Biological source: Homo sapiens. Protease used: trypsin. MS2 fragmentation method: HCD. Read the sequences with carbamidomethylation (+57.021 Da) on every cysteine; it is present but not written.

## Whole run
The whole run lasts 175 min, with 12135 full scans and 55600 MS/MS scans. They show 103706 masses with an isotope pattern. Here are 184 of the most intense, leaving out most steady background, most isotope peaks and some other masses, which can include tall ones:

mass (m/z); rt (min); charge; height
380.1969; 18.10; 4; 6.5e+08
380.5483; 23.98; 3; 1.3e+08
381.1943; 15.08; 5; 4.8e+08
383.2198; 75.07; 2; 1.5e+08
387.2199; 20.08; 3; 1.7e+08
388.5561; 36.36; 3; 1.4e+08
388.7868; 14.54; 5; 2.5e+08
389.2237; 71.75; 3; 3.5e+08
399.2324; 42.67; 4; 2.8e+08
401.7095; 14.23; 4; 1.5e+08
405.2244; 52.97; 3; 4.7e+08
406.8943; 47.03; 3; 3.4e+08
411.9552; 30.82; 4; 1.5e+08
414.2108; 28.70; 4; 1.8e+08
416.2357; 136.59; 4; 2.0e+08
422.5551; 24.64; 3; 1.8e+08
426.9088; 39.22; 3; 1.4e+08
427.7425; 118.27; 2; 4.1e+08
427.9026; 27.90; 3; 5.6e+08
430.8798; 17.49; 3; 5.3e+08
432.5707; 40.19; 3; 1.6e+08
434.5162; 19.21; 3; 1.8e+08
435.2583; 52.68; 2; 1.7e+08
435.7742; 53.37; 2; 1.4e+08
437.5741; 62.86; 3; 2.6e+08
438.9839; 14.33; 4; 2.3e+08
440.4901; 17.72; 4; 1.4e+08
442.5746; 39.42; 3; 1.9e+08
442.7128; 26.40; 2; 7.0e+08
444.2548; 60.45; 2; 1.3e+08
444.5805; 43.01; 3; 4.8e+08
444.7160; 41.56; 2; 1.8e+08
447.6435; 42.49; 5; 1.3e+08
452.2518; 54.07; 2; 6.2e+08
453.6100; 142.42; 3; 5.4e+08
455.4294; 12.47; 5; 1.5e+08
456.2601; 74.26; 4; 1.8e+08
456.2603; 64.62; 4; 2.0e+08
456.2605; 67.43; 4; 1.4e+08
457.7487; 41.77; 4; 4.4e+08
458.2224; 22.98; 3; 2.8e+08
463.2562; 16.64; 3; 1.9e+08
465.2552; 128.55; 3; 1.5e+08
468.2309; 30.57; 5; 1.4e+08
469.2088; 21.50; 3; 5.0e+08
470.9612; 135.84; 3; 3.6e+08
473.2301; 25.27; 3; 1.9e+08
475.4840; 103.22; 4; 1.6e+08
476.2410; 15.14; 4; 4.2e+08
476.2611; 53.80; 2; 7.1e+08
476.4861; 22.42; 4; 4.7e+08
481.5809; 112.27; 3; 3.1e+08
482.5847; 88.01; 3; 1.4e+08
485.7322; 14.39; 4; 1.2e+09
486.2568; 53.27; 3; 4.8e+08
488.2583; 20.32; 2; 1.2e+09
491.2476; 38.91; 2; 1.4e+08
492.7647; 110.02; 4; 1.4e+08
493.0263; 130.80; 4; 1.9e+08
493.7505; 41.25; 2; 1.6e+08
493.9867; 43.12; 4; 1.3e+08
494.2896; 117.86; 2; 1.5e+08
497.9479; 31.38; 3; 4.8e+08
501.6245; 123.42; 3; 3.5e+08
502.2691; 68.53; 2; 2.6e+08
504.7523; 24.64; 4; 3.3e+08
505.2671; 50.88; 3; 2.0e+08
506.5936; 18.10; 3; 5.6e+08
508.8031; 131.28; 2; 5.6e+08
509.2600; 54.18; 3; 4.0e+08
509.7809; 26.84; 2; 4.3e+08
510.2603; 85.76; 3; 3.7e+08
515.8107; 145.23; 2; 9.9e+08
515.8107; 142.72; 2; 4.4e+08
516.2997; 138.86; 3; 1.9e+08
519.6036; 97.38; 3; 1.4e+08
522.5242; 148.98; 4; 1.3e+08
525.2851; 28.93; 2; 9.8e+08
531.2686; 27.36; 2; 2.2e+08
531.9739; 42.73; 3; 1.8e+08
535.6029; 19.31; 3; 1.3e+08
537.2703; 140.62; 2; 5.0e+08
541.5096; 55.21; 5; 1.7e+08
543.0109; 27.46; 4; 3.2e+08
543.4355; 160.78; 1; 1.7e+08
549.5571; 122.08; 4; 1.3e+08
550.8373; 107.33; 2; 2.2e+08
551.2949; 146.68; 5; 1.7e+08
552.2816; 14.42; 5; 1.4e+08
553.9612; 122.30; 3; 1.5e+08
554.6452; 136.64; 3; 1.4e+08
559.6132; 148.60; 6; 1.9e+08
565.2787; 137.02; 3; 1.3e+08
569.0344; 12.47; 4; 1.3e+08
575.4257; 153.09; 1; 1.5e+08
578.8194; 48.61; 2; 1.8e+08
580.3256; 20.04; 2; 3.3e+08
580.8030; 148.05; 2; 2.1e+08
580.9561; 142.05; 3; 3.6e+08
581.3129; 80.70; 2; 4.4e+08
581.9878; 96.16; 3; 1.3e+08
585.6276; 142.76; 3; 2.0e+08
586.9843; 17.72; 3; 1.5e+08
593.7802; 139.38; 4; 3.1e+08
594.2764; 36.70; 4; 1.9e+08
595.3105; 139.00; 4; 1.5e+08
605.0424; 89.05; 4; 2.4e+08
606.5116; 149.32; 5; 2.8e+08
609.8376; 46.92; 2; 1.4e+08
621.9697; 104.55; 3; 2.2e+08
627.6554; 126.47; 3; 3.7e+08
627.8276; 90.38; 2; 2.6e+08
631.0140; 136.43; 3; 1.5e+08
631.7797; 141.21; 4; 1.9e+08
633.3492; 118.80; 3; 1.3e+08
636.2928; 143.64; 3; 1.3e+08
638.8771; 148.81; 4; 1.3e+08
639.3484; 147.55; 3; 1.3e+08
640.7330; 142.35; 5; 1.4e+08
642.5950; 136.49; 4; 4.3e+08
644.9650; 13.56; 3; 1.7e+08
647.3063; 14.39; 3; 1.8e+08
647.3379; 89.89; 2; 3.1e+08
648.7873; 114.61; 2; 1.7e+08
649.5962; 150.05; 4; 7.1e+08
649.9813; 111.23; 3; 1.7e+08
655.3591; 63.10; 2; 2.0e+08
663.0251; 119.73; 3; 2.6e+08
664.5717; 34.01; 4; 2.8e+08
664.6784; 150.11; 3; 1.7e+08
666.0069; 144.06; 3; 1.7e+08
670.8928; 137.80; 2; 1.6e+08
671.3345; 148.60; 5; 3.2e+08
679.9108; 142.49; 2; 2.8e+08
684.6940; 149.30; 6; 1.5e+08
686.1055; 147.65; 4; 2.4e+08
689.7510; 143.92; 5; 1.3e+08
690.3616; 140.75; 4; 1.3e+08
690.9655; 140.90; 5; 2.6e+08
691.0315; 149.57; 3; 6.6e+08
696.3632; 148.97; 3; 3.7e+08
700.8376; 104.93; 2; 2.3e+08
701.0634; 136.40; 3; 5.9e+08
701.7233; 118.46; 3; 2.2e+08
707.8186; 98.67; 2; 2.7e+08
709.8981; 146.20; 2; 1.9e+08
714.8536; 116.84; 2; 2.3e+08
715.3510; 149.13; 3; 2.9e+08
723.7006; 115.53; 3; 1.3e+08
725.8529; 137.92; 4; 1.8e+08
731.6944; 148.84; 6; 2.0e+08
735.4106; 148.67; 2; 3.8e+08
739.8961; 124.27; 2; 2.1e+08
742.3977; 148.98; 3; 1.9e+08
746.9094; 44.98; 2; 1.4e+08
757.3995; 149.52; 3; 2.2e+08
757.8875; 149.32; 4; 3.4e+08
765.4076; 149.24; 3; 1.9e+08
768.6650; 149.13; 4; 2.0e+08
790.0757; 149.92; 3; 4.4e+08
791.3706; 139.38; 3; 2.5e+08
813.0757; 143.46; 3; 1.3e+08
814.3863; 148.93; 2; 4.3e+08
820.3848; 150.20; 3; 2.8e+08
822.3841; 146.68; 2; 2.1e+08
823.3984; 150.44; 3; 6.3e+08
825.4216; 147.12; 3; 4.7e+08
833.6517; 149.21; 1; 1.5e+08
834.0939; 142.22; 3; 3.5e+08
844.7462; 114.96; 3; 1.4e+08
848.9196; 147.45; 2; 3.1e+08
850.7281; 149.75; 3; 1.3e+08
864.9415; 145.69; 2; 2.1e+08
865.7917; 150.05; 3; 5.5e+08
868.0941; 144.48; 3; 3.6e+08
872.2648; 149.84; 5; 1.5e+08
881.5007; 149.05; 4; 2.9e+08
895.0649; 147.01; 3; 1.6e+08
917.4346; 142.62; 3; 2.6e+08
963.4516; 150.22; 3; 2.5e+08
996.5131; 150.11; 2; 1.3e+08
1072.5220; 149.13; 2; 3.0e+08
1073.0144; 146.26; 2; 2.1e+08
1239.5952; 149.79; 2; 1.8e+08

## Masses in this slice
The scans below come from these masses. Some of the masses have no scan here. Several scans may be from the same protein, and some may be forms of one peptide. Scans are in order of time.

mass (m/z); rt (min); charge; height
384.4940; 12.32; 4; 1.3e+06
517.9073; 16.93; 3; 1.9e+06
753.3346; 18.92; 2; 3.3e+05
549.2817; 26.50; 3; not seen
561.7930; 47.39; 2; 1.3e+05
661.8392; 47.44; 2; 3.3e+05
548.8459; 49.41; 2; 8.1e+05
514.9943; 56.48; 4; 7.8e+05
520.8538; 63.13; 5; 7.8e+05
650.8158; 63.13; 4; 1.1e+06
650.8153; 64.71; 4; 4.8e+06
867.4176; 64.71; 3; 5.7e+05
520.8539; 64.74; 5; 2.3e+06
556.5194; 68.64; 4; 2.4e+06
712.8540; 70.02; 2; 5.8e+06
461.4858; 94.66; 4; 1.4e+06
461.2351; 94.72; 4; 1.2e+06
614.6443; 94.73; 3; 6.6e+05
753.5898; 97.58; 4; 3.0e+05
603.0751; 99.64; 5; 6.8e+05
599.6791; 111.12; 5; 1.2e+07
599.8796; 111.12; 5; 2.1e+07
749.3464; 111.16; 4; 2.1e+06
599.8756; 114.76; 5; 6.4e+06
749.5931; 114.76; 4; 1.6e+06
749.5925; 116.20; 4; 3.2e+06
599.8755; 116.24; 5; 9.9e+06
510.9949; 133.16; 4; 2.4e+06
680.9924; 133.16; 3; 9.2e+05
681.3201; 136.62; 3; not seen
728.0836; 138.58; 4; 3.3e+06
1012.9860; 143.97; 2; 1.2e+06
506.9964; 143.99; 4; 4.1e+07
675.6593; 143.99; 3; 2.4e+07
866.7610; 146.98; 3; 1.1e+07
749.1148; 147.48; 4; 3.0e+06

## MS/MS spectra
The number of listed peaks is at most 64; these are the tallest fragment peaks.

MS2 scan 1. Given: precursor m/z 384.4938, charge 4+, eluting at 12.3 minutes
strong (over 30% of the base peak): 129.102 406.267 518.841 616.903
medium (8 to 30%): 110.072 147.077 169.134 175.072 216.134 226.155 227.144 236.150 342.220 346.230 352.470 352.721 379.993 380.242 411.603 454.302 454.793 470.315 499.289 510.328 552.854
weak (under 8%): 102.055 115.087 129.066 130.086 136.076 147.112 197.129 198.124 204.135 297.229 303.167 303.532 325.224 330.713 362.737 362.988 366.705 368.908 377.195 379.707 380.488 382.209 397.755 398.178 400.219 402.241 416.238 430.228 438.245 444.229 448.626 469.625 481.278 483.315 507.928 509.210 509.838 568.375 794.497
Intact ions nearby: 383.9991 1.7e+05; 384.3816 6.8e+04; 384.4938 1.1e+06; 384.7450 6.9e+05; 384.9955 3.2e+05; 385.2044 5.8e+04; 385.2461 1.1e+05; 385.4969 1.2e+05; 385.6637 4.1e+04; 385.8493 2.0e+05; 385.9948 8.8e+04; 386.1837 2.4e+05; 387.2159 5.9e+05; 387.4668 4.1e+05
Candidate peptides:
1) SSKPVPKPRVGVRK [very high]
Interpreted peaks: y1-H2O 129.102; y1-NH3 130.086; a2 147.077; y1 147.112; int(PV-CO) 169.134; b2 175.072; int(PV) 197.129; int(SK-H2O) 198.124; int(SK) 216.134; int(KP) 226.155; b3 303.167; int(KPV) 325.224; y9(3+) 346.230; y13(4+) 362.737; y13(4+) M+1 362.988; precursor-H2O(4+) 379.993; precursor-NH3(4+) 380.242; b4-H2O 382.209; y7-NH3(2+) 397.755; b4 400.219; b8-H2O(2+) 402.241; y7(2+) 406.267; y11(3+) 411.603; y12(3+) 454.302; y8(2+) 470.315; b5-H2O 481.278; y13(3+) 483.315; b5 499.289; y9-NH3(2+) 510.328; y9(2+) 518.841; y10(2+) 568.375; y11(2+) 616.903; y7-NH3 794.497

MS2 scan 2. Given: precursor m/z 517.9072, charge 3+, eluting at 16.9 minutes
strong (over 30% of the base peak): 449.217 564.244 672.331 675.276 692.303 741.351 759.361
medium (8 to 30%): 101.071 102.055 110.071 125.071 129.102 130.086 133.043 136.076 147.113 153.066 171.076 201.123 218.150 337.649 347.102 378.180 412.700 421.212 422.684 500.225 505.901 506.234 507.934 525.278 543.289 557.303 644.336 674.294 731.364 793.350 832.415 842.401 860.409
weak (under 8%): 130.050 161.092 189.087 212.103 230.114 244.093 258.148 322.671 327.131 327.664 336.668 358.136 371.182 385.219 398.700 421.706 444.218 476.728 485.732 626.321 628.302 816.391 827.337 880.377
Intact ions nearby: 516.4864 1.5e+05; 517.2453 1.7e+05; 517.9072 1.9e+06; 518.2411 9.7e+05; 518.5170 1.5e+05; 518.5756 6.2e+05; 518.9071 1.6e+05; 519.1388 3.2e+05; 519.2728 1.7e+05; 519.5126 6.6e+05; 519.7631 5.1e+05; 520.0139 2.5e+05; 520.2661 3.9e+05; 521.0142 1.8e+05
Candidate peptides:
1) DLRGTESTQDACAK [very high]
Interpreted peaks: imm Q 101.071; imm E 102.055; y1-H2O 129.102; y1-NH3 130.086; imm C(cam) 133.043; y1 147.113; int(ST-CO) 161.092; int(ST-H2O) 171.076; int(ST) 189.087; a2 201.123; int(TQ-H2O) 212.103; y2 218.150; int(TQ) 230.114; int(QD) 244.093; b6-H2O(2+) 327.664; b6(2+) 336.668; y6-H2O(2+) 337.649; int(DAC) 347.102; b7-H2O(2+) 371.182; y3 378.180; b3 385.219; b8-H2O(2+) 421.706; int(RGTE) 444.218; y4 449.217; b9-H2O(2+) 485.732; b5-H2O 525.278; b5 543.289; y5 564.244; a6 644.336; b6 672.331; y6-H2O 674.294; y6-NH3 675.276; y6 692.303; a7 731.364; b7-H2O 741.351; b7 759.361; y7 793.350; a8 832.415; b8-H2O 842.401; b8 860.409; y8 880.377

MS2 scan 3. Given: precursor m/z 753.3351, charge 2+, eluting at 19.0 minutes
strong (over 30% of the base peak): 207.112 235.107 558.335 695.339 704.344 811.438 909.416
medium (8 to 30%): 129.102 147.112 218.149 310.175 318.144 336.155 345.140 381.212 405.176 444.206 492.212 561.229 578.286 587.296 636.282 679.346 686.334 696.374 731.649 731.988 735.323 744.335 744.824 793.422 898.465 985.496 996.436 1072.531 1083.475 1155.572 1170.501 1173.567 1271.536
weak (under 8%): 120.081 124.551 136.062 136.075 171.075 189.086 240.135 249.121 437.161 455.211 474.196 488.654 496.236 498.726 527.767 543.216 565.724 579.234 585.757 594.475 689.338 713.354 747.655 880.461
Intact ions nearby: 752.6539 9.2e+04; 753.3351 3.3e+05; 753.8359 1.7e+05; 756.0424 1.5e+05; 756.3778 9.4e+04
Candidate peptides:
1) SFTSSSPSS(ph)PSRAK [high]
Interpreted peaks: imm F 120.081; y1-H2O 129.102; y1 147.112; int(TS-H2O) 171.075; int(TS) 189.086; a2 207.112; y2 218.149; b2 235.107; int(FT) 249.121; b3-H2O 318.144; b3 336.155; b4-H2O 405.176; y8(2+) 455.211; b5-H2O 492.212; y9(2+) 498.726; y5 558.335; b6-H2O 579.234; y11(2+) 585.757; y12-H3PO4(2+) 587.296; y12(2+) 636.282; precursor-H3PO4(2+) 704.344; precursor-H2O(2+) 744.335; precursor-NH3(2+) 744.824; y8-H3PO4 811.438; y9-H3PO4 898.465; y8 909.416; y10-H3PO4 985.496; y9 996.436; y11-H3PO4 1072.531; y10 1083.475; y11 1170.501; y12-H3PO4 1173.567

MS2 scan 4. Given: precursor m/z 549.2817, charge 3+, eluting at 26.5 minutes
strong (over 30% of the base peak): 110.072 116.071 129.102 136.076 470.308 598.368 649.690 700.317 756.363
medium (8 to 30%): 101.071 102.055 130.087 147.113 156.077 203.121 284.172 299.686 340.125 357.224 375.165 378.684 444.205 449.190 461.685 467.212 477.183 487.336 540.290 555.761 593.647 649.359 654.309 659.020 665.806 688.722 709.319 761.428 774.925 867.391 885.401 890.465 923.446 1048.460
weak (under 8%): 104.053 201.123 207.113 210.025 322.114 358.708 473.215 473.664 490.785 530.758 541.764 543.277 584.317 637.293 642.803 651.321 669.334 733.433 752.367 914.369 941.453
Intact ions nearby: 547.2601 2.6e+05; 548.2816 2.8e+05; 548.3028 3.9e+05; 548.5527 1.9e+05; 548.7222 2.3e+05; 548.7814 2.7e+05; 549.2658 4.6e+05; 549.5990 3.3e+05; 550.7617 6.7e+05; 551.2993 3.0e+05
Candidate peptides:
1) SRILQYESEQQHK [very high]
Interpreted peaks: imm Q 101.071; imm E 102.055; imm H 110.072; y1-H2O 129.102; y1-NH3 130.087; imm Y 136.076; y1 147.113; y2 284.172; b5(2+) 299.686; b3 357.224; y6(2+) 378.684; b4 470.308; y4 540.290; precursor-H2O(3+) 543.277; b5 598.368; y5-H2O 651.321; y5 669.334; a6 733.433; y6 756.363; b6 761.428; y7-H2O 867.391; y7 885.401; b7 890.465; y8 1048.460

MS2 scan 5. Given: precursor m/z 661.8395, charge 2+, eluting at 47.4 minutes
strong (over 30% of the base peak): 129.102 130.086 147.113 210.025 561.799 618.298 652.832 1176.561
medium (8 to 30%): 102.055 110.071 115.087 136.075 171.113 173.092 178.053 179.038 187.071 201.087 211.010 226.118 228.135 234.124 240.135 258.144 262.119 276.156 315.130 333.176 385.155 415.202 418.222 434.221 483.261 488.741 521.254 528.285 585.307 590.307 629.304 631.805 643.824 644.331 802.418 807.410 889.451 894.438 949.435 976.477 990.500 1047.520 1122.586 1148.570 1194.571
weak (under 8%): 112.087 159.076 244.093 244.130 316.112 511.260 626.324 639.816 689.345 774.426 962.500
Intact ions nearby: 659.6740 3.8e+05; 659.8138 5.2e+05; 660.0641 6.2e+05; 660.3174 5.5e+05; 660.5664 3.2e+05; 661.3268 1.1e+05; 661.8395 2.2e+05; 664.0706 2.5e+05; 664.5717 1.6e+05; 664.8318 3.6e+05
Candidate peptides:
1) AENFRALSTGEK [very high]
Interpreted peaks: imm E 102.055; imm R-NH3 112.087; y1-H2O 129.102; y1-NH3 130.086; y1 147.113; int(TG) 159.076; a2 173.092; int(GE) 187.071; b2 201.087; int(NF-CO) 234.124; int(EN) 244.093; y2-H2O 258.144; int(NF) 262.119; y2 276.156; b3 315.130; y3 333.176; int(NFR) 418.222; y4 434.221; y5 521.254; y10(2+) 561.799; a5 590.307; b5 618.298; y11(2+) 626.324; precursor-H2O(2+) 652.832; a7 774.426; b7 802.418; b8 889.451; a9 962.500; b9 990.500; b10 1047.520; y10 1122.586; a11 1148.570; b11 1176.561

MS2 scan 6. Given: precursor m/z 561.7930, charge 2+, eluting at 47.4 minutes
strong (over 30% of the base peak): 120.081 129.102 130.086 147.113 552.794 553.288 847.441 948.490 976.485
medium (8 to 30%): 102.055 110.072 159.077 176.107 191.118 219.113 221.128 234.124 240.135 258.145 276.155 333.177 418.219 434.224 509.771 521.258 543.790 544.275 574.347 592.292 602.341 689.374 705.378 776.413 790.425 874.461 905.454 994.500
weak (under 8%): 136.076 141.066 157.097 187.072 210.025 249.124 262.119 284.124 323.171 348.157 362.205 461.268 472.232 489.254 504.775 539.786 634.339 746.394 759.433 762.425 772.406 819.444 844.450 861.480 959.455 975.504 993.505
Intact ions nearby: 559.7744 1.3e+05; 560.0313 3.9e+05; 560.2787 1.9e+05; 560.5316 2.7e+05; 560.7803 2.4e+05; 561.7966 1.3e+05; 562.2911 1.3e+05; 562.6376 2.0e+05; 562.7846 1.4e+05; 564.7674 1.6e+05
Relative to scan 5, the neutral mass is about 200.09 Da lighter. Shared peaks include that scan's y1, y2, y3, y4 and y5. Shifted by that mass: that scan's b8 to 689.374 (b6 here), b9 to 790.425 (b7 here), b10 to 847.441 (b8 here), b11 to 976.485 (b9 here).
Candidate peptides:
1) NFRALSTGEK [high]
Interpreted peaks: imm E 102.055; imm F 120.081; y1-H2O 129.102; y1-NH3 130.086; int(TG-H2O) 141.066; y1 147.113; int(TG) 159.077; int(GE) 187.072; a2 234.124; y2-H2O 258.145; b2 262.119; y2 276.155; y3 333.177; b3 418.219; y4 434.224; b4-NH3 472.232; b4 489.254; y9(2+) 504.775; y5 521.258; precursor-H2O(2+) 552.794; precursor-NH3(2+) 553.288; a5 574.347; b5 602.341; y6 634.339; b6 689.374; y7 705.378; a7 762.425; b7-H2O 772.406; b7 790.425; a8 819.444; y8-NH3 844.450; b8 847.441; y8 861.480; a9 948.490; b9-NH3 959.455; b9 976.485

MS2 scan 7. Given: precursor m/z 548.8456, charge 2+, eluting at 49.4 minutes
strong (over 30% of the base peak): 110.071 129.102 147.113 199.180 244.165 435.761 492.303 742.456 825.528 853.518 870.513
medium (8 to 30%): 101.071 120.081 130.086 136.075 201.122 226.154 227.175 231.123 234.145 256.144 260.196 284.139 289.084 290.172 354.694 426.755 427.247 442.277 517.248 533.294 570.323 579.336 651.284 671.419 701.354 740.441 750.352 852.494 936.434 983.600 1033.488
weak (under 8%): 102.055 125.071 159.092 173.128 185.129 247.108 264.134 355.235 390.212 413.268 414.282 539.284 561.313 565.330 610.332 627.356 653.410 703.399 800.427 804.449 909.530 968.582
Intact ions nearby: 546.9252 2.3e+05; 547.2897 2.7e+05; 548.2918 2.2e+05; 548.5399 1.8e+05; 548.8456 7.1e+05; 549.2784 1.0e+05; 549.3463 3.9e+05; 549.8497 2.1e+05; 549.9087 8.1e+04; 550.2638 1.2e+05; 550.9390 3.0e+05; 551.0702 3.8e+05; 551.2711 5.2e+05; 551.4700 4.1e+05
Candidate peptides:
1) LLQAARSLPK [very high]
Interpreted peaks: imm Q 101.071; y1-H2O 129.102; y1-NH3 130.086; y1 147.113; int(SL-CO) 173.128; a2 199.180; int(SL) 201.122; y2-H2O 226.154; b2 227.175; y2 244.165; b3 355.235; y8-H2O(2+) 426.755; y8(2+) 435.761; y9(2+) 492.303; b6 653.410; y6 671.419; b7 740.441; y7 742.456; a8 825.528; b8 853.518; y8 870.513; y9 983.600

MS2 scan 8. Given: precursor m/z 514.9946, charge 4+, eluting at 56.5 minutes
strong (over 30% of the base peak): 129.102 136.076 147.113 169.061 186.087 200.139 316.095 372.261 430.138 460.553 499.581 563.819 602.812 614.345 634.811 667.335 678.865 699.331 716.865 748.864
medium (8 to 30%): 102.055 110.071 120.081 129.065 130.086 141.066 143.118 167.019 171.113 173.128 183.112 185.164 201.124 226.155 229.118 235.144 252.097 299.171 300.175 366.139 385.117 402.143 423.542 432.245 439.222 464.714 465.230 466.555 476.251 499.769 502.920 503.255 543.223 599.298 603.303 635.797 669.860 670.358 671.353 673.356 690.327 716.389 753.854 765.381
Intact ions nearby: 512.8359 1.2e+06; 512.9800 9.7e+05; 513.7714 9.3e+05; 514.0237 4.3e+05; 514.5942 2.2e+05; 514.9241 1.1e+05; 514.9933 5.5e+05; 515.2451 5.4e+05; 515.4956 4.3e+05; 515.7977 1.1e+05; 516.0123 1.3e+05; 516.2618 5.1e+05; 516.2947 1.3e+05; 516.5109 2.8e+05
Candidate peptides:
1) EGM(ox)NIVEAM(ox)ERFGSRNGK [high]
Interpreted peaks: a1 102.055; imm F 120.081; y1-H2O 129.102; y1-NH3 130.086; y1 147.113; b2-H2O 169.061; b3-H2O 316.095; y11(3+) 423.542; b4-H2O 430.138; y12(3+) 466.555; y13(3+) 499.581; b5-H2O 543.223; y10(2+) 599.298; y11-CH4SO(2+) 602.812; y11(2+) 634.811; y12-CH4SO(2+) 667.335; y12-H2O(2+) 690.327; y12(2+) 699.331; y13-CH4SO(2+) 716.865; y13(2+) 748.864

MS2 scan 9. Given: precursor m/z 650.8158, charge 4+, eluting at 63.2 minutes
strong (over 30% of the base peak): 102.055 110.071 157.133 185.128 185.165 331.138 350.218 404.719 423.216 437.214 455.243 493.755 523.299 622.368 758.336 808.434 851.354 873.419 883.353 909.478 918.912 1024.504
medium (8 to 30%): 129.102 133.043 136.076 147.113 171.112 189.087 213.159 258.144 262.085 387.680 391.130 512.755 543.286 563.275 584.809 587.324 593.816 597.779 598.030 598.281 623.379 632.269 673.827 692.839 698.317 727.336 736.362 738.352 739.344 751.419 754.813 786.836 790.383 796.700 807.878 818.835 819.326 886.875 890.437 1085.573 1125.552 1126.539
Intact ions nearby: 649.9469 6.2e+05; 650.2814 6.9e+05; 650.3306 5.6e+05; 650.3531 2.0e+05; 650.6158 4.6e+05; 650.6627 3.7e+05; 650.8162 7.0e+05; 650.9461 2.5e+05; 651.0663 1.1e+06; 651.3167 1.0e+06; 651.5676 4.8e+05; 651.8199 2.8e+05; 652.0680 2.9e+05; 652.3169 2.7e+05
Candidate peptides:
1) VLHEAEGHIVTCETN(deam)TGEVYRGK [very high]
Interpreted peaks: imm E 102.055; imm H 110.071; y1-H2O 129.102; imm C(cam) 133.043; imm Y 136.076; y1 147.113; a2 185.165; b2 213.159; int(TC) 262.085; b3 350.218; int(TCE) 391.130; y7(2+) 404.719; b8(2+) 437.214; y8(2+) 455.243; b9(2+) 493.755; y9(2+) 512.755; y4 523.299; b10(2+) 543.286; y10(2+) 563.275; b11-H2O(2+) 584.809; b11(2+) 593.816; y21(4+) 597.779; y21(4+) M+1 598.030; b16(3+) 598.281; y5 622.368; b12(2+) 673.827; b7 736.362; b13(2+) 738.352; y13(2+) 758.336; y21(3+) 796.700; y14(2+) 807.878; y7 808.434; b8 873.419; y8 909.478; y9 1024.504; b10 1085.573; y10 1125.552

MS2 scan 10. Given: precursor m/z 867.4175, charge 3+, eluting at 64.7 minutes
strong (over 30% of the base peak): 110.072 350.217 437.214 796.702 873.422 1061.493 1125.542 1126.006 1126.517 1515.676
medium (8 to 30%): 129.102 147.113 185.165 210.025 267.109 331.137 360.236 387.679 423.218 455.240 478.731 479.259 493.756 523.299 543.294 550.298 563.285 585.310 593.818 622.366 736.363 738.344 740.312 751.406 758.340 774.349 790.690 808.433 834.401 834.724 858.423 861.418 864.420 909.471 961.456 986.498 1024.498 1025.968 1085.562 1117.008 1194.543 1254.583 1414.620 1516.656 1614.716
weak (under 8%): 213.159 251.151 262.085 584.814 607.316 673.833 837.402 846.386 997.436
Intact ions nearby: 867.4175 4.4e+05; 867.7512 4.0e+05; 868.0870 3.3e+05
The same neutral mass as scan 9, in a different charge state, but 2 min later. The peaks in common include that scan's y7, y8, y8(2+), y9, y10, y10(2+), y13(2+) and y21(3+).
Candidate peptides:
1) VLHEAEGHIVTCETN(deam)TGEVYRGK [very high]
Interpreted peaks: imm H 110.072; y1-H2O 129.102; y1 147.113; a2 185.165; b2 213.159; int(LH) 251.151; int(TC) 262.085; int(HE) 267.109; b3 350.217; y3 360.236; b8(2+) 437.214; y8(2+) 455.240; b4 479.259; b9(2+) 493.756; y4 523.299; b10(2+) 543.294; b5 550.298; y10(2+) 563.285; b11-H2O(2+) 584.814; b11(2+) 593.818; y5 622.366; b12(2+) 673.833; b7 736.363; b13(2+) 738.344; y6 751.406; y13(2+) 758.340; y21(3+) 796.702; y7 808.433; b15(2+) 846.386; precursor-H2O(3+) 861.418; y15(2+) 864.420; b8 873.422; y8 909.471; y17(2+) 961.456; b9 986.498; y9 1024.498; y18(2+) 1025.968; y19(2+) 1061.493; b10 1085.562; y20-H2O(2+) 1117.008; y10 1125.542; y20(2+) 1126.006; y20(2+) M+1 1126.517; y21(2+) 1194.543; y11 1254.583; y12 1414.620; y13 1515.676; y14 1614.716

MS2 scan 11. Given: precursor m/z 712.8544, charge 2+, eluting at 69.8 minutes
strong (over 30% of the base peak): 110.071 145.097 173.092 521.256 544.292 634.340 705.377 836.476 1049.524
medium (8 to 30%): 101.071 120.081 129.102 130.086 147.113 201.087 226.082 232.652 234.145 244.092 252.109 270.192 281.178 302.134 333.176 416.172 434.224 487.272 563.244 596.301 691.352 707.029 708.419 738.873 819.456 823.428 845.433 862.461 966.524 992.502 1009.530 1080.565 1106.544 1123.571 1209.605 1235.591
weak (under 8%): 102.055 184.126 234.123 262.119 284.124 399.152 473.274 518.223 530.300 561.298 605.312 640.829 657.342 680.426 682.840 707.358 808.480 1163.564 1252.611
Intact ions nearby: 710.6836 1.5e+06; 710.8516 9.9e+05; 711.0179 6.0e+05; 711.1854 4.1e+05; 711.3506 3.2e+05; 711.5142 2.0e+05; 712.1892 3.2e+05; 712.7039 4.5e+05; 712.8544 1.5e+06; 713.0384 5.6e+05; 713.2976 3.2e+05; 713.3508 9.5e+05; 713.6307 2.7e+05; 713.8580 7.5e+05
Relative to scan 5, this peptide measures about 102.03 Da heavier. Shared peaks include scan 5's y1, y3, y4 and y5.
Candidate peptides:
1) TAENFR(cit)ALSTGEK [high]
Interpreted peaks: imm E 102.055; imm F 120.081; y1-H2O 129.102; y1-NH3 130.086; a2 145.097; y1 147.113; b2 173.092; int(AE) 201.087; int(EN-H2O) 226.082; int(NF-CO) 234.123; int(EN) 244.092; int(NF) 262.119; b3-H2O 284.124; b3 302.134; y3 333.176; b4-NH3 399.152; b4 416.172; y4 434.224; y5 521.256; b5 563.244; y6 634.340; y7 705.377; y8-NH3 845.433; y8 862.461; y9-NH3 992.502; y9 1009.530; y10-NH3 1106.544; y10 1123.571; y11-NH3 1235.591; y11 1252.611

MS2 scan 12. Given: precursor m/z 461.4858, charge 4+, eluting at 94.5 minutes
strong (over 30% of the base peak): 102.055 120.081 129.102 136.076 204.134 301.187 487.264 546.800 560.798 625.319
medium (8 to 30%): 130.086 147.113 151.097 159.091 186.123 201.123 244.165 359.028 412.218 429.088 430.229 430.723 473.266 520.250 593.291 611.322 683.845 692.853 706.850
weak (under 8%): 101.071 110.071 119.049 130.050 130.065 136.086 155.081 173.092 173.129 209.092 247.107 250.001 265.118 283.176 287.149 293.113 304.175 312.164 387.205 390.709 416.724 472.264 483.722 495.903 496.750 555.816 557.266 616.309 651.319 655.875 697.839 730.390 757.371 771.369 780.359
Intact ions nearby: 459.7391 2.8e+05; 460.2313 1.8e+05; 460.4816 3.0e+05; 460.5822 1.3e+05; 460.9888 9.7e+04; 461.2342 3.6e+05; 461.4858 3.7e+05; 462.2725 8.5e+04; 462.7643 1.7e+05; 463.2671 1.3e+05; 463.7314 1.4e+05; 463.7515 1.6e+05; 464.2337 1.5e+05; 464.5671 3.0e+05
Candidate peptides:
1) FRSEPRSIFEYEPGK via the M+1 peak [very high]
Interpreted peaks: imm E 102.055; imm F 120.081; y1-H2O 129.102; y1-NH3 130.086; imm Y 136.076; y1 147.113; y3(2+) 151.097; int(PG) 155.081; int(SI-CO) 173.129; y2-H2O 186.123; int(SI) 201.123; y2 204.134; int(EY-CO) 265.118; y3-H2O 283.176; b2-NH3 287.149; int(EY) 293.113; y3 301.187; b2 304.175; b6(2+) 387.205; y4-H2O 412.218; y4 430.229; b7(2+) 430.723; b8(2+) 487.264; b4 520.250; b9(2+) 560.798; y5 593.291; b10-H2O(2+) 616.309; b10(2+) 625.319; b11-H2O(2+) 697.839; b11(2+) 706.850; int(PRSIFE) 730.390; b12(2+) 771.369

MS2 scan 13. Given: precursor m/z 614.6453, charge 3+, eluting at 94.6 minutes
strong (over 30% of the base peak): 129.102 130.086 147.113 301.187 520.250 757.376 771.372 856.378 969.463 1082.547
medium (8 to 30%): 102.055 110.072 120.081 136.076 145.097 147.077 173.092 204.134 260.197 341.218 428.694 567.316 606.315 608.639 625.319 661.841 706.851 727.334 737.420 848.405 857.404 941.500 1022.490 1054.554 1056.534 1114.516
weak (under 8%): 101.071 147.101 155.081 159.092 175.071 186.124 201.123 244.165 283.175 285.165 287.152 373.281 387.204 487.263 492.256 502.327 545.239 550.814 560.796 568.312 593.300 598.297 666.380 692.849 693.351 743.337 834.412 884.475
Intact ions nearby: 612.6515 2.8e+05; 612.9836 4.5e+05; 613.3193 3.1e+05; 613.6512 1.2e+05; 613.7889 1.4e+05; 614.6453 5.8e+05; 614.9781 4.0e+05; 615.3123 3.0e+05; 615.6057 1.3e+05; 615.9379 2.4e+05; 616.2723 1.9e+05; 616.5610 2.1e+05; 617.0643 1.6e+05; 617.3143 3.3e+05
Candidate peptides:
1) FRSEPRSIFEYEPGK [very high]
Interpreted peaks: imm E 102.055; imm F 120.081; y1-H2O 129.102; y1-NH3 130.086; imm Y 136.076; y1 147.113; int(PG) 155.081; y2-H2O 186.124; int(SI) 201.123; y2 204.134; y3-H2O 283.175; b2-NH3 287.152; y3 301.187; b6(2+) 387.204; b8(2+) 487.263; a4 492.256; b4 520.250; b9(2+) 560.796; precursor-H2O(3+) 608.639; b10(2+) 625.319; y11(2+) 661.841; b11(2+) 706.851; b12(2+) 771.372; b14(2+) 848.405

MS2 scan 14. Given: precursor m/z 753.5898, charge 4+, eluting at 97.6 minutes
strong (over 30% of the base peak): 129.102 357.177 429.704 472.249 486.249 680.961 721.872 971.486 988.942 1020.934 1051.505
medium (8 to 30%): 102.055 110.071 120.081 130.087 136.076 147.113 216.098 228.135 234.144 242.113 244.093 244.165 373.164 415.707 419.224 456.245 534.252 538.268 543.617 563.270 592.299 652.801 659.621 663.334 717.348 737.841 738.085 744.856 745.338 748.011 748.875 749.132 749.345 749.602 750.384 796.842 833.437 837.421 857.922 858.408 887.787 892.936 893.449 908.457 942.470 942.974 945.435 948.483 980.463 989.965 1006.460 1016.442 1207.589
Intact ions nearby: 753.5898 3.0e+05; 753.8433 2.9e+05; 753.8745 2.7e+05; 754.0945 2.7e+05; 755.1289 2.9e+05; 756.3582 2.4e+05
Candidate peptides:
1) GSCFHRIIP(ox)GFMCQGGDFTRHN(deam)GTGGK [moderate]
2) GSCFHRIIPGFM(ox)CQGGDFTRHN(deam)GTGGK [very low]
Same sequence; the site is what is uncertain.
Interpreted peaks for the leading candidate: imm H 110.071; imm F 120.081; y1-H2O 129.102; y1-NH3 130.087; y1 147.113; int(GTG) 216.098; b6(2+) 373.164; y5 419.224; b7(2+) 429.704; b8(2+) 486.249; y6 534.252; y10(2+) 538.268; y13(2+) 652.801; y19(3+) 680.961; precursor-NH3(4+) 749.345; precursor-NH3(4+) M+1 749.602; y15(2+) 796.842; b7 858.408; b8 971.486; y19(2+) 1020.934

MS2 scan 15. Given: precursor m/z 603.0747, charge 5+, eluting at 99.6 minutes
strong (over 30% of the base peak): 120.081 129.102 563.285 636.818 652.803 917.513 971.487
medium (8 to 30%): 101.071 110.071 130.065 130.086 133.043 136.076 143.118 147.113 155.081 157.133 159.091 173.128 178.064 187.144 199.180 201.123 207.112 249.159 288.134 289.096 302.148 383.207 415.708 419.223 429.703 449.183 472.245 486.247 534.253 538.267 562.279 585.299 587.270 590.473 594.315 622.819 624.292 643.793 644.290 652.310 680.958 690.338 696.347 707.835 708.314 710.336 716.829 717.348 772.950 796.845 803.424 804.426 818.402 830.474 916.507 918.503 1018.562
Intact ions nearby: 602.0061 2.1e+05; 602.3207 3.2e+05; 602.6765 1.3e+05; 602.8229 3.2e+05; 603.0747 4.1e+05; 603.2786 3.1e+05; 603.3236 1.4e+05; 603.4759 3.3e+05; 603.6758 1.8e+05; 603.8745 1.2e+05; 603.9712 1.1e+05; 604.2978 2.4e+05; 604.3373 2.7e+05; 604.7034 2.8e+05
Candidate peptides:
1) GSCFHRIIPGFM(ox)CQGGDFTRHN(deam)GTGGK [moderate]
2) GSCFHRIIP(ox)GFMCQGGDFTRHN(deam)GTGGK [very low]
Same sequence; the site is what is uncertain.
Interpreted peaks for the leading candidate: imm Q 101.071; imm H 110.071; imm F 120.081; y1-H2O 129.102; y1-NH3 130.086; imm C(cam) 133.043; y1 147.113; int(PG) 155.081; int(CQ) 289.096; int(PGF) 302.148; y5 419.223; b7(2+) 429.703; int(PGFM(ox)) 449.183; b8(2+) 486.247; y6 534.253; y10(2+) 538.267; b10(2+) 563.285; y11-NH3(2+) 587.270; y12(2+) 624.292; b11(2+) 636.818; y13-H2O(2+) 643.793; y13-NH3(2+) 644.290; y13(2+) 652.803; y19(3+) 680.958; y14-NH3(2+) 708.314; b12(2+) 710.336; y14(2+) 716.829; y15(2+) 796.845; b8 971.487

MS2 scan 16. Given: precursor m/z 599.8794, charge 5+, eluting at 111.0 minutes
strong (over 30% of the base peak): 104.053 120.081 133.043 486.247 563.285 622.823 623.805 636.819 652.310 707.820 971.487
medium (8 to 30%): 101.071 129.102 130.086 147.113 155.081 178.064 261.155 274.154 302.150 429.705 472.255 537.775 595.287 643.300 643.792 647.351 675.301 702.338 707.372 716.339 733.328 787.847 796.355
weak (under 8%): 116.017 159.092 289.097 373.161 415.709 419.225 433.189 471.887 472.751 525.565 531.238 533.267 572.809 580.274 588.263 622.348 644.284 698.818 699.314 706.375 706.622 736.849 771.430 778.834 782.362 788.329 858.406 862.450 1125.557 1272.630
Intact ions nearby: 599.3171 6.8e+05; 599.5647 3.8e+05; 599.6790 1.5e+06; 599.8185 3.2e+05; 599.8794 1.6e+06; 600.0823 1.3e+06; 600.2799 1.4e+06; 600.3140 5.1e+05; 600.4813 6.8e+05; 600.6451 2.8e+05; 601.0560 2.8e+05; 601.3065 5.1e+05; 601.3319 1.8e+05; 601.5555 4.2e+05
Candidate peptides:
1) GSCFHRIIPGFMCQGGDFTRHNGTGGK via the M+1 peak [very high]
Interpreted peaks: imm Q 101.071; imm M 104.053; imm F 120.081; y1-H2O 129.102; y1-NH3 130.086; imm C(cam) 133.043; y1 147.113; int(PG) 155.081; y3 261.155; int(CQ) 289.097; int(PGF) 302.150; b6(2+) 373.161; y5 419.225; b7(2+) 429.705; int(PGFM) 433.189; b8(2+) 486.247; y15(3+) 531.238; y6 533.267; y10(2+) 537.775; b10(2+) 563.285; y11(2+) 595.287; y12(2+) 623.805; b11(2+) 636.819; y13-H2O(2+) 643.300; y13-NH3(2+) 643.792; y13(2+) 652.310; y19(3+) 675.301; b12(2+) 702.338; y14-NH3(2+) 707.820; y14(2+) 716.339; y15-NH3(2+) 787.847; y15(2+) 796.355; b7 858.406; b8 971.487; b10 1125.557; b11 1272.630

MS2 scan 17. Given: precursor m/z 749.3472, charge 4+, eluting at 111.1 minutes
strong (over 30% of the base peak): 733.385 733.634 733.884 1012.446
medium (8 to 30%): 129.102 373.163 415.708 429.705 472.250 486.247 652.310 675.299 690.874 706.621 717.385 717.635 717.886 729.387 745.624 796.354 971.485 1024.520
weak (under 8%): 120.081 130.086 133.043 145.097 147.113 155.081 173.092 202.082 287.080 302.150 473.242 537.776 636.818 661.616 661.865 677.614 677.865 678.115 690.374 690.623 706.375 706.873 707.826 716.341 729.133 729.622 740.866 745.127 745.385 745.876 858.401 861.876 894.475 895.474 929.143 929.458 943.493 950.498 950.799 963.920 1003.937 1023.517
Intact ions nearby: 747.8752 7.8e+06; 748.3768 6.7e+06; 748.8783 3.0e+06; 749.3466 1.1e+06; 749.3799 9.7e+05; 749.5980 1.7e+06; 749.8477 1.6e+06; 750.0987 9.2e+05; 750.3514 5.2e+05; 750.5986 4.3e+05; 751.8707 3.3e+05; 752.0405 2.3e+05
Candidate peptides:
1) GSCFHRIIPGFMCQGGDFTRHNGTGGK [high]
Interpreted peaks: imm F 120.081; y1-H2O 129.102; y1-NH3 130.086; imm C(cam) 133.043; y1 147.113; y4-NH3(2+) 173.092; b3-H2O 287.080; int(PGF) 302.150; b6(2+) 373.163; b7(2+) 429.705; b8(2+) 486.247; y10(2+) 537.776; b11(2+) 636.818; y13(2+) 652.310; y19(3+) 675.299; y14-NH3(2+) 707.826; y14(2+) 716.341; y15(2+) 796.354; b7 858.401; y16(2+) 861.876; a8 943.493; y18(2+) 963.920; b8 971.485; y19-NH3(2+) 1003.937; y19(2+) 1012.446

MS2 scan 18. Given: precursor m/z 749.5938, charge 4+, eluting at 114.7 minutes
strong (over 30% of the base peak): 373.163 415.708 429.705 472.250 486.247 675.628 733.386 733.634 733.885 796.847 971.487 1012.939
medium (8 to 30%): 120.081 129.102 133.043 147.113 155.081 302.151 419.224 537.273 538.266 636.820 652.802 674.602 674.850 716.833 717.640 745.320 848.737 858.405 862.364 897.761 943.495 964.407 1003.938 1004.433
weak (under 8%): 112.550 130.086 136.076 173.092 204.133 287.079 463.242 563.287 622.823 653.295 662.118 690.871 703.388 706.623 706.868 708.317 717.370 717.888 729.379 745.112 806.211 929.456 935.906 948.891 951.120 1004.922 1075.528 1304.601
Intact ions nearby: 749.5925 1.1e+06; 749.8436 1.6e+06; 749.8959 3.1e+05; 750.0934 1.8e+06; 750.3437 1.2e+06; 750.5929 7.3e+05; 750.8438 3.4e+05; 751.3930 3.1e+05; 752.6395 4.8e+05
Compared with scan 17, the neutral mass is about 0.99 Da heavier. The peaks in common include that scan's b6(2+), b7, b7(2+), b8, b8(2+), b11(2+) and y1. Shifted by that mass, divided by the ion's charge: scan 17's y10(2+) to 538.266, y13(2+) to 652.802, y14(2+) to 716.833, y15(2+) to 796.847, y16(2+) to 862.364.
Candidate peptides:
1) GSCFHRIIPGFMCQGGDFTRHN(deam)GTGGK [high]
Interpreted peaks: imm F 120.081; y1-H2O 129.102; y1-NH3 130.086; imm C(cam) 133.043; y1 147.113; int(PG) 155.081; y4-NH3(2+) 173.092; y2 204.133; b3-H2O 287.079; int(PGF) 302.151; b6(2+) 373.163; y5 419.224; b7(2+) 429.705; b8(2+) 486.247; y10(2+) 538.266; b10(2+) 563.287; b11(2+) 636.820; y13(2+) 652.802; y7-H2O 653.295; y19(3+) 675.628; y14-NH3(2+) 708.317; y14(2+) 716.833; b6 745.320; y15(2+) 796.847; y23(3+) 848.737; b7 858.405; y16(2+) 862.364; y24(3+) 897.761; y17(2+) 935.906; a8 943.495; y18(2+) 964.407; b8 971.487; y19-H2O(2+) 1003.938; y19-NH3(2+) 1004.433; y19(2+) 1012.939; y10 1075.528; y13 1304.601

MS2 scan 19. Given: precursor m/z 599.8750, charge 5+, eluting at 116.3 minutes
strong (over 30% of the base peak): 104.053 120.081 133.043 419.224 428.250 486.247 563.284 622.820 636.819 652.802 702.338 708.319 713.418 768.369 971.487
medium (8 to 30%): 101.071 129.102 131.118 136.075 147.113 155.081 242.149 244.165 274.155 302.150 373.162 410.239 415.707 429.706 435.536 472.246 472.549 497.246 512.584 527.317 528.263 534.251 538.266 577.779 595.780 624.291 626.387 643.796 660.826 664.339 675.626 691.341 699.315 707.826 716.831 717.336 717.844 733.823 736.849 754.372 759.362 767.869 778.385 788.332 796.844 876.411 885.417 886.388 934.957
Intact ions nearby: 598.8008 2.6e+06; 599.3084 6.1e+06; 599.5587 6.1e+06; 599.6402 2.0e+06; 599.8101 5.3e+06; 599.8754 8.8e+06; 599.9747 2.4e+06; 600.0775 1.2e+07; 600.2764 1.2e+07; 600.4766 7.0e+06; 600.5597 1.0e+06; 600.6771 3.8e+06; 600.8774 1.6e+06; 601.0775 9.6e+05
Same neutral mass as scan 18, in a different charge state, but 2 min later. Shared peaks include that scan's b11(2+), y1, y5, y10(2+), y13(2+), y14(2+), y15(2+) and y19(3+).
Candidate peptides:
1) GSCFHRIIPGFMCQGGDFTRHN(deam)GTGGK [very high]
Interpreted peaks: imm Q 101.071; imm M 104.053; imm F 120.081; y1-H2O 129.102; imm C(cam) 133.043; y1 147.113; int(PG) 155.081; int(PGF) 302.150; b6(2+) 373.162; y5 419.224; b7(2+) 429.706; y13(3+) 435.536; b8(2+) 486.247; y6 534.251; y10(2+) 538.266; b10(2+) 563.284; y11(2+) 595.780; y12(2+) 624.291; b11(2+) 636.819; y13-H2O(2+) 643.796; y13(2+) 652.802; y19(3+) 675.626; b12(2+) 702.338; y14-H2O(2+) 707.826; y14-NH3(2+) 708.319; y14(2+) 716.831; y14(2+) M+1 717.336; y14(2+) M+2 717.844; y15-NH3(2+) 788.332; y15(2+) 796.844; b8 971.487

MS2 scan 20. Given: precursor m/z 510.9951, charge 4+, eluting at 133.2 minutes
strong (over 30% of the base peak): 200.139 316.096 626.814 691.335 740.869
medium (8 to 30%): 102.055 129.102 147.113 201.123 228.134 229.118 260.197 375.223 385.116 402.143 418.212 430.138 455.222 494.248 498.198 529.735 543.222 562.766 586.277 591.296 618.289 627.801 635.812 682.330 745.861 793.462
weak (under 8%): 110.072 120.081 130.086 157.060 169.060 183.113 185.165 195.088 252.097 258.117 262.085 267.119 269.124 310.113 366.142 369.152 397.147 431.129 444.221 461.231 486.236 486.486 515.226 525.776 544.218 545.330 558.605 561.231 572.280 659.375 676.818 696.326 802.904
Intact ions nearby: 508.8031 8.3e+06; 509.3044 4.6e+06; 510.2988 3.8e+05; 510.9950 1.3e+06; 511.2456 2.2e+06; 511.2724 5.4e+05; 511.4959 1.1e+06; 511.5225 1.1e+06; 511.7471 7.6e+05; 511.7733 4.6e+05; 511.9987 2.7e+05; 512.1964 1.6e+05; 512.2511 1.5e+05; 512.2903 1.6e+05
Compared with scan 8, the neutral mass is about 16.00 Da lighter. Shared peaks include that scan's y1. Shifted by that mass, divided by the ion's charge: scan 8's y10(2+) to 591.296, y11(2+) to 626.814, y11(3+) to 418.212, y12(2+) to 691.335, y13(2+) to 740.869.
Candidate peptides:
1) EGM(ox)NIVEAMERFGSRNGK [high]
Interpreted peaks: a1 102.055; imm F 120.081; y1-H2O 129.102; y1-NH3 130.086; y1 147.113; b2-H2O 169.060; int(NI-CO) 200.139; int(VE-CO) 201.123; int(NI) 228.134; int(VE) 229.118; int(M(ox)N) 262.085; b3-H2O 316.096; y11(3+) 418.212; b4-H2O 430.138; y13(3+) 494.248; y9(2+) 525.776; b5-H2O 543.222; b5 561.231; y10(2+) 591.296; y11(2+) 626.814; y12-H2O(2+) 682.330; y12(2+) 691.335; y13(2+) 740.869

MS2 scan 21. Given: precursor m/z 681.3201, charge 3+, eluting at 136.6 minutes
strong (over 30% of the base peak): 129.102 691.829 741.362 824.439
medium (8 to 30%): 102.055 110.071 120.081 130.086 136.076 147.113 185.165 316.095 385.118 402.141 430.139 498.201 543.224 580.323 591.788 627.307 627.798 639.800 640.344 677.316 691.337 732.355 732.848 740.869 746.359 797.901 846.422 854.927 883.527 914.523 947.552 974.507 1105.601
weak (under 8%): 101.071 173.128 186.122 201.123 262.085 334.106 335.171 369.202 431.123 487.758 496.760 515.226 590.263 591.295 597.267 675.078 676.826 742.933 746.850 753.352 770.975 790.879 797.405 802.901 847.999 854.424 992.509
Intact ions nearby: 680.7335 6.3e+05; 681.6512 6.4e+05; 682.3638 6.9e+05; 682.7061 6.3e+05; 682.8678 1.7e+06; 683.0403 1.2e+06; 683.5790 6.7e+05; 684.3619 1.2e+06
Compared with scan 20, the neutral mass is about 0.99 Da heavier. Recurring here: that scan's y1. Shifted by that mass, divided by the ion's charge: scan 20's y10(2+) to 591.788, y11(2+) to 627.307, y12(2+) to 691.829, y13(2+) to 741.362.
Candidate peptides:
1) EGM(ox)NIVEAMERFGSRN(deam)GK [moderate]
Interpreted peaks: a1 102.055; imm F 120.081; y1-H2O 129.102; y1-NH3 130.086; y1 147.113; y2-H2O 186.122; int(M(ox)N) 262.085; b3-H2O 316.095; b3 334.106; b4-H2O 430.139; b4-NH3 431.123; b5-H2O 543.224; y10(2+) 591.788; y11(2+) 627.307; y12(2+) 691.829; y13-H2O(2+) 732.355; y13-NH3(2+) 732.848; y13(2+) 741.362; y14(2+) 797.901; y15(2+) 854.927

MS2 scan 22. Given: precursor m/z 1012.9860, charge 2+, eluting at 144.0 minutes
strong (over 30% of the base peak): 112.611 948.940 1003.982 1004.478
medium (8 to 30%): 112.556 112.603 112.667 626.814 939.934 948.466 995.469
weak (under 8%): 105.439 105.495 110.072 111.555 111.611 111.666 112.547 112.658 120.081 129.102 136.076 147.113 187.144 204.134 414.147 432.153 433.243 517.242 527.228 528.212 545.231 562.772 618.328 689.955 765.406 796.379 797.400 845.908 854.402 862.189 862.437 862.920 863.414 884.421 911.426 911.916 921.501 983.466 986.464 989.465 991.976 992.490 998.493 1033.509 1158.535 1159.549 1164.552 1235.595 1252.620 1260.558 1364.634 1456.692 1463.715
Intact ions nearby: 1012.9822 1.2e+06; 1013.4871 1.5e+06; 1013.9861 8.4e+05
Against scan 20, this peptide measures about 15.99 Da lighter. The peaks in common include that scan's y1 and y11(2+). Moved by the same mass: scan 20's b5 to 545.231.
Candidate peptides:
1) EGMNIVEAMERFGSRNGK [very high]
Interpreted peaks: imm F 120.081; y1-H2O 129.102; y1 147.113; y2 204.134; b4-H2O 414.147; b4 432.153; a5 517.242; b5-H2O 527.228; b5-NH3 528.212; b5 545.231; y6 618.328; y11(2+) 626.814; y7 765.406; y14(2+) 797.400; y15-NH3(2+) 845.908; b15(2+) 854.402; b16(2+) 911.426; y8 921.501; b17(2+) 939.934; y17(2+) 948.466; precursor-H2O(2+) 1003.982; precursor-NH3(2+) 1004.478; y9-NH3 1033.509; y10-NH3 1164.552; y11-NH3 1235.595; y11 1252.620; b11 1260.558; y12-NH3 1364.634; y13-NH3 1463.715

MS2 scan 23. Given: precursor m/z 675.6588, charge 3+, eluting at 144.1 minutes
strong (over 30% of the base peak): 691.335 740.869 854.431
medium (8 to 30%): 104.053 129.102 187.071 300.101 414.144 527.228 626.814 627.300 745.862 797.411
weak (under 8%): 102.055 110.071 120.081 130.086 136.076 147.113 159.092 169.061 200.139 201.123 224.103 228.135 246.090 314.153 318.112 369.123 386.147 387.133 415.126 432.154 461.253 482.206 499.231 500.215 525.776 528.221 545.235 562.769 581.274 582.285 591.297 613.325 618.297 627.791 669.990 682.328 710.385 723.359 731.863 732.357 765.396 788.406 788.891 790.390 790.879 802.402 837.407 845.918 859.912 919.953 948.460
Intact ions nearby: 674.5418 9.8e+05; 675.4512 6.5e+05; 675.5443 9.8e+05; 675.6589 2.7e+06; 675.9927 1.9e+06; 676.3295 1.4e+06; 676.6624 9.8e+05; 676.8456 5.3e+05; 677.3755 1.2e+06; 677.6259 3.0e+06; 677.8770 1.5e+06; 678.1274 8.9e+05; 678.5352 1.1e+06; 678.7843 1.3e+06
The same neutral mass as scan 22, at another charge and at about the same time. The peaks in common include that scan's b4, b5, y1, y7, y11(2+), y14(2+) and y17(2+).
Candidate peptides:
1) EGMNIVEAMERFGSRNGK [very high]
Interpreted peaks: a1 102.055; imm M 104.053; imm F 120.081; y1-H2O 129.102; y1-NH3 130.086; y1 147.113; b2-H2O 169.061; b2 187.071; int(NI-CO) 200.139; int(NI) 228.135; int(MN) 246.090; b3-H2O 300.101; b3 318.112; b4-H2O 414.144; b4-NH3 415.126; b4 432.154; y8(2+) 461.253; y9(2+) 525.776; b5-H2O 527.228; b5 545.235; y10-H2O(2+) 582.285; y10(2+) 591.297; y11-NH3(2+) 618.297; y11(2+) 626.814; y12-H2O(2+) 682.328; y12(2+) 691.335; y13-H2O(2+) 731.863; y13-NH3(2+) 732.357; y13(2+) 740.869; y7 765.396; y14-H2O(2+) 788.406; y14-NH3(2+) 788.891; y14(2+) 797.411; y15-NH3(2+) 845.918; y15(2+) 854.431; y16(2+) 919.953; y17(2+) 948.460

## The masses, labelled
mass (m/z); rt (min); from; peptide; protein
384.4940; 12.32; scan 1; SSKPVPKPRVGVRK; ANKS1A
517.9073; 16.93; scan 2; DLRGTESTQDACAK; ANKS1A
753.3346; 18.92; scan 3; SFTSSSPSS(ph)PSRAK; SORBS2
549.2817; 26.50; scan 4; SRILQYESEQQHK; SORBS2
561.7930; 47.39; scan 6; NFRALSTGEK; PPIA (or a close relative)
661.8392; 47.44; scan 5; AENFRALSTGEK; PPIA (or a close relative)
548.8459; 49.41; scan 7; LLQAARSLPK; ANKS1A
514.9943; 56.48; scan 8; EGM(ox)NIVEAM(ox)ERFGSRNGK; PPIA
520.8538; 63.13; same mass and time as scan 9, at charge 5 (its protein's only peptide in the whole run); VLHEAEGHIVTCETN(deam)TGEVYRGK; SNRPD3 (rests on one peptide)
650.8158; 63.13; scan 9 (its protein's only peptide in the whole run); VLHEAEGHIVTCETN(deam)TGEVYRGK; SNRPD3 (rests on one peptide)
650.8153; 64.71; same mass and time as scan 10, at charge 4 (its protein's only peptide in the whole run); VLHEAEGHIVTCETN(deam)TGEVYRGK; SNRPD3 (rests on one peptide)
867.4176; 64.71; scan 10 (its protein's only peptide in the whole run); VLHEAEGHIVTCETN(deam)TGEVYRGK; SNRPD3 (rests on one peptide)
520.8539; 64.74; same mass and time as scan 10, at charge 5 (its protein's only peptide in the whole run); VLHEAEGHIVTCETN(deam)TGEVYRGK; SNRPD3 (rests on one peptide)
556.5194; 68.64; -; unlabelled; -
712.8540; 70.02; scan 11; TAENFR(cit)ALSTGEK; PPIA (or a close relative)
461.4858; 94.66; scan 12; FRSEPRSIFEYEPGK via the M+1 peak; SORBS2
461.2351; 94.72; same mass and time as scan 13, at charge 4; FRSEPRSIFEYEPGK; SORBS2
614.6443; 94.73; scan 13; FRSEPRSIFEYEPGK; SORBS2
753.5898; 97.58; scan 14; GSCFHRIIP(ox)GFMCQGGDFTRHN(deam)GTGGK (site uncertain); PPIA
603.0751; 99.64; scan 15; GSCFHRIIPGFM(ox)CQGGDFTRHN(deam)GTGGK (site uncertain); PPIA
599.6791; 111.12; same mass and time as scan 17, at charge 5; GSCFHRIIPGFMCQGGDFTRHNGTGGK; PPIA
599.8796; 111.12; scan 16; GSCFHRIIPGFMCQGGDFTRHNGTGGK via the M+1 peak; PPIA
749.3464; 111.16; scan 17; GSCFHRIIPGFMCQGGDFTRHNGTGGK; PPIA
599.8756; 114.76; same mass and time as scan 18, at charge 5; GSCFHRIIPGFMCQGGDFTRHN(deam)GTGGK; PPIA
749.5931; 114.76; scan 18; GSCFHRIIPGFMCQGGDFTRHN(deam)GTGGK; PPIA
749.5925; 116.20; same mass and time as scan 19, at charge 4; GSCFHRIIPGFMCQGGDFTRHN(deam)GTGGK; PPIA
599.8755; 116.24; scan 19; GSCFHRIIPGFMCQGGDFTRHN(deam)GTGGK; PPIA
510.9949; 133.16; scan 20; EGM(ox)NIVEAMERFGSRNGK; PPIA
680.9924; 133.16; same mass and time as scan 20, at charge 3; EGM(ox)NIVEAMERFGSRNGK; PPIA
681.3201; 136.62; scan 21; EGM(ox)NIVEAMERFGSRN(deam)GK (uncertain); PPIA, if the peptide is right
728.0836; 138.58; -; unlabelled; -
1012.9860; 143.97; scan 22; EGMNIVEAMERFGSRNGK; PPIA
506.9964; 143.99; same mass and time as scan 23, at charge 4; EGMNIVEAMERFGSRNGK; PPIA
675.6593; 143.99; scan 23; EGMNIVEAMERFGSRNGK; PPIA
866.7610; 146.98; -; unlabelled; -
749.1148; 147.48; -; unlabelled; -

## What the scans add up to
- Scans 1, 2 and 7: 3 peptides of Ankyrin repeat and SAM domain-containing protein 1A (ANKS1A, Q92625). These scans cover residues 752-761, 954-967 and 1086-1099 of its 1134 residues.
- Scans 3, 4, 12 and 13: 3 peptides of Sorbin and SH3 domain-containing protein 2 (SORBS2, O94875). These scans cover residues 205-219, 294-307 and 475-487 of its 1100 residues.
- Scans 5, 6, 8, 11, 14, 15, 16, 17, 18, 19, 20, 22 and 23: 5 peptides of Peptidyl-prolyl cis-trans isomerase A (PPIA, P62937). These scans cover residues 32-44, 50-76 and 134-151 of its 165 residues. 3 of the peptides could also come from a close relative. Scan 21 may belong here too.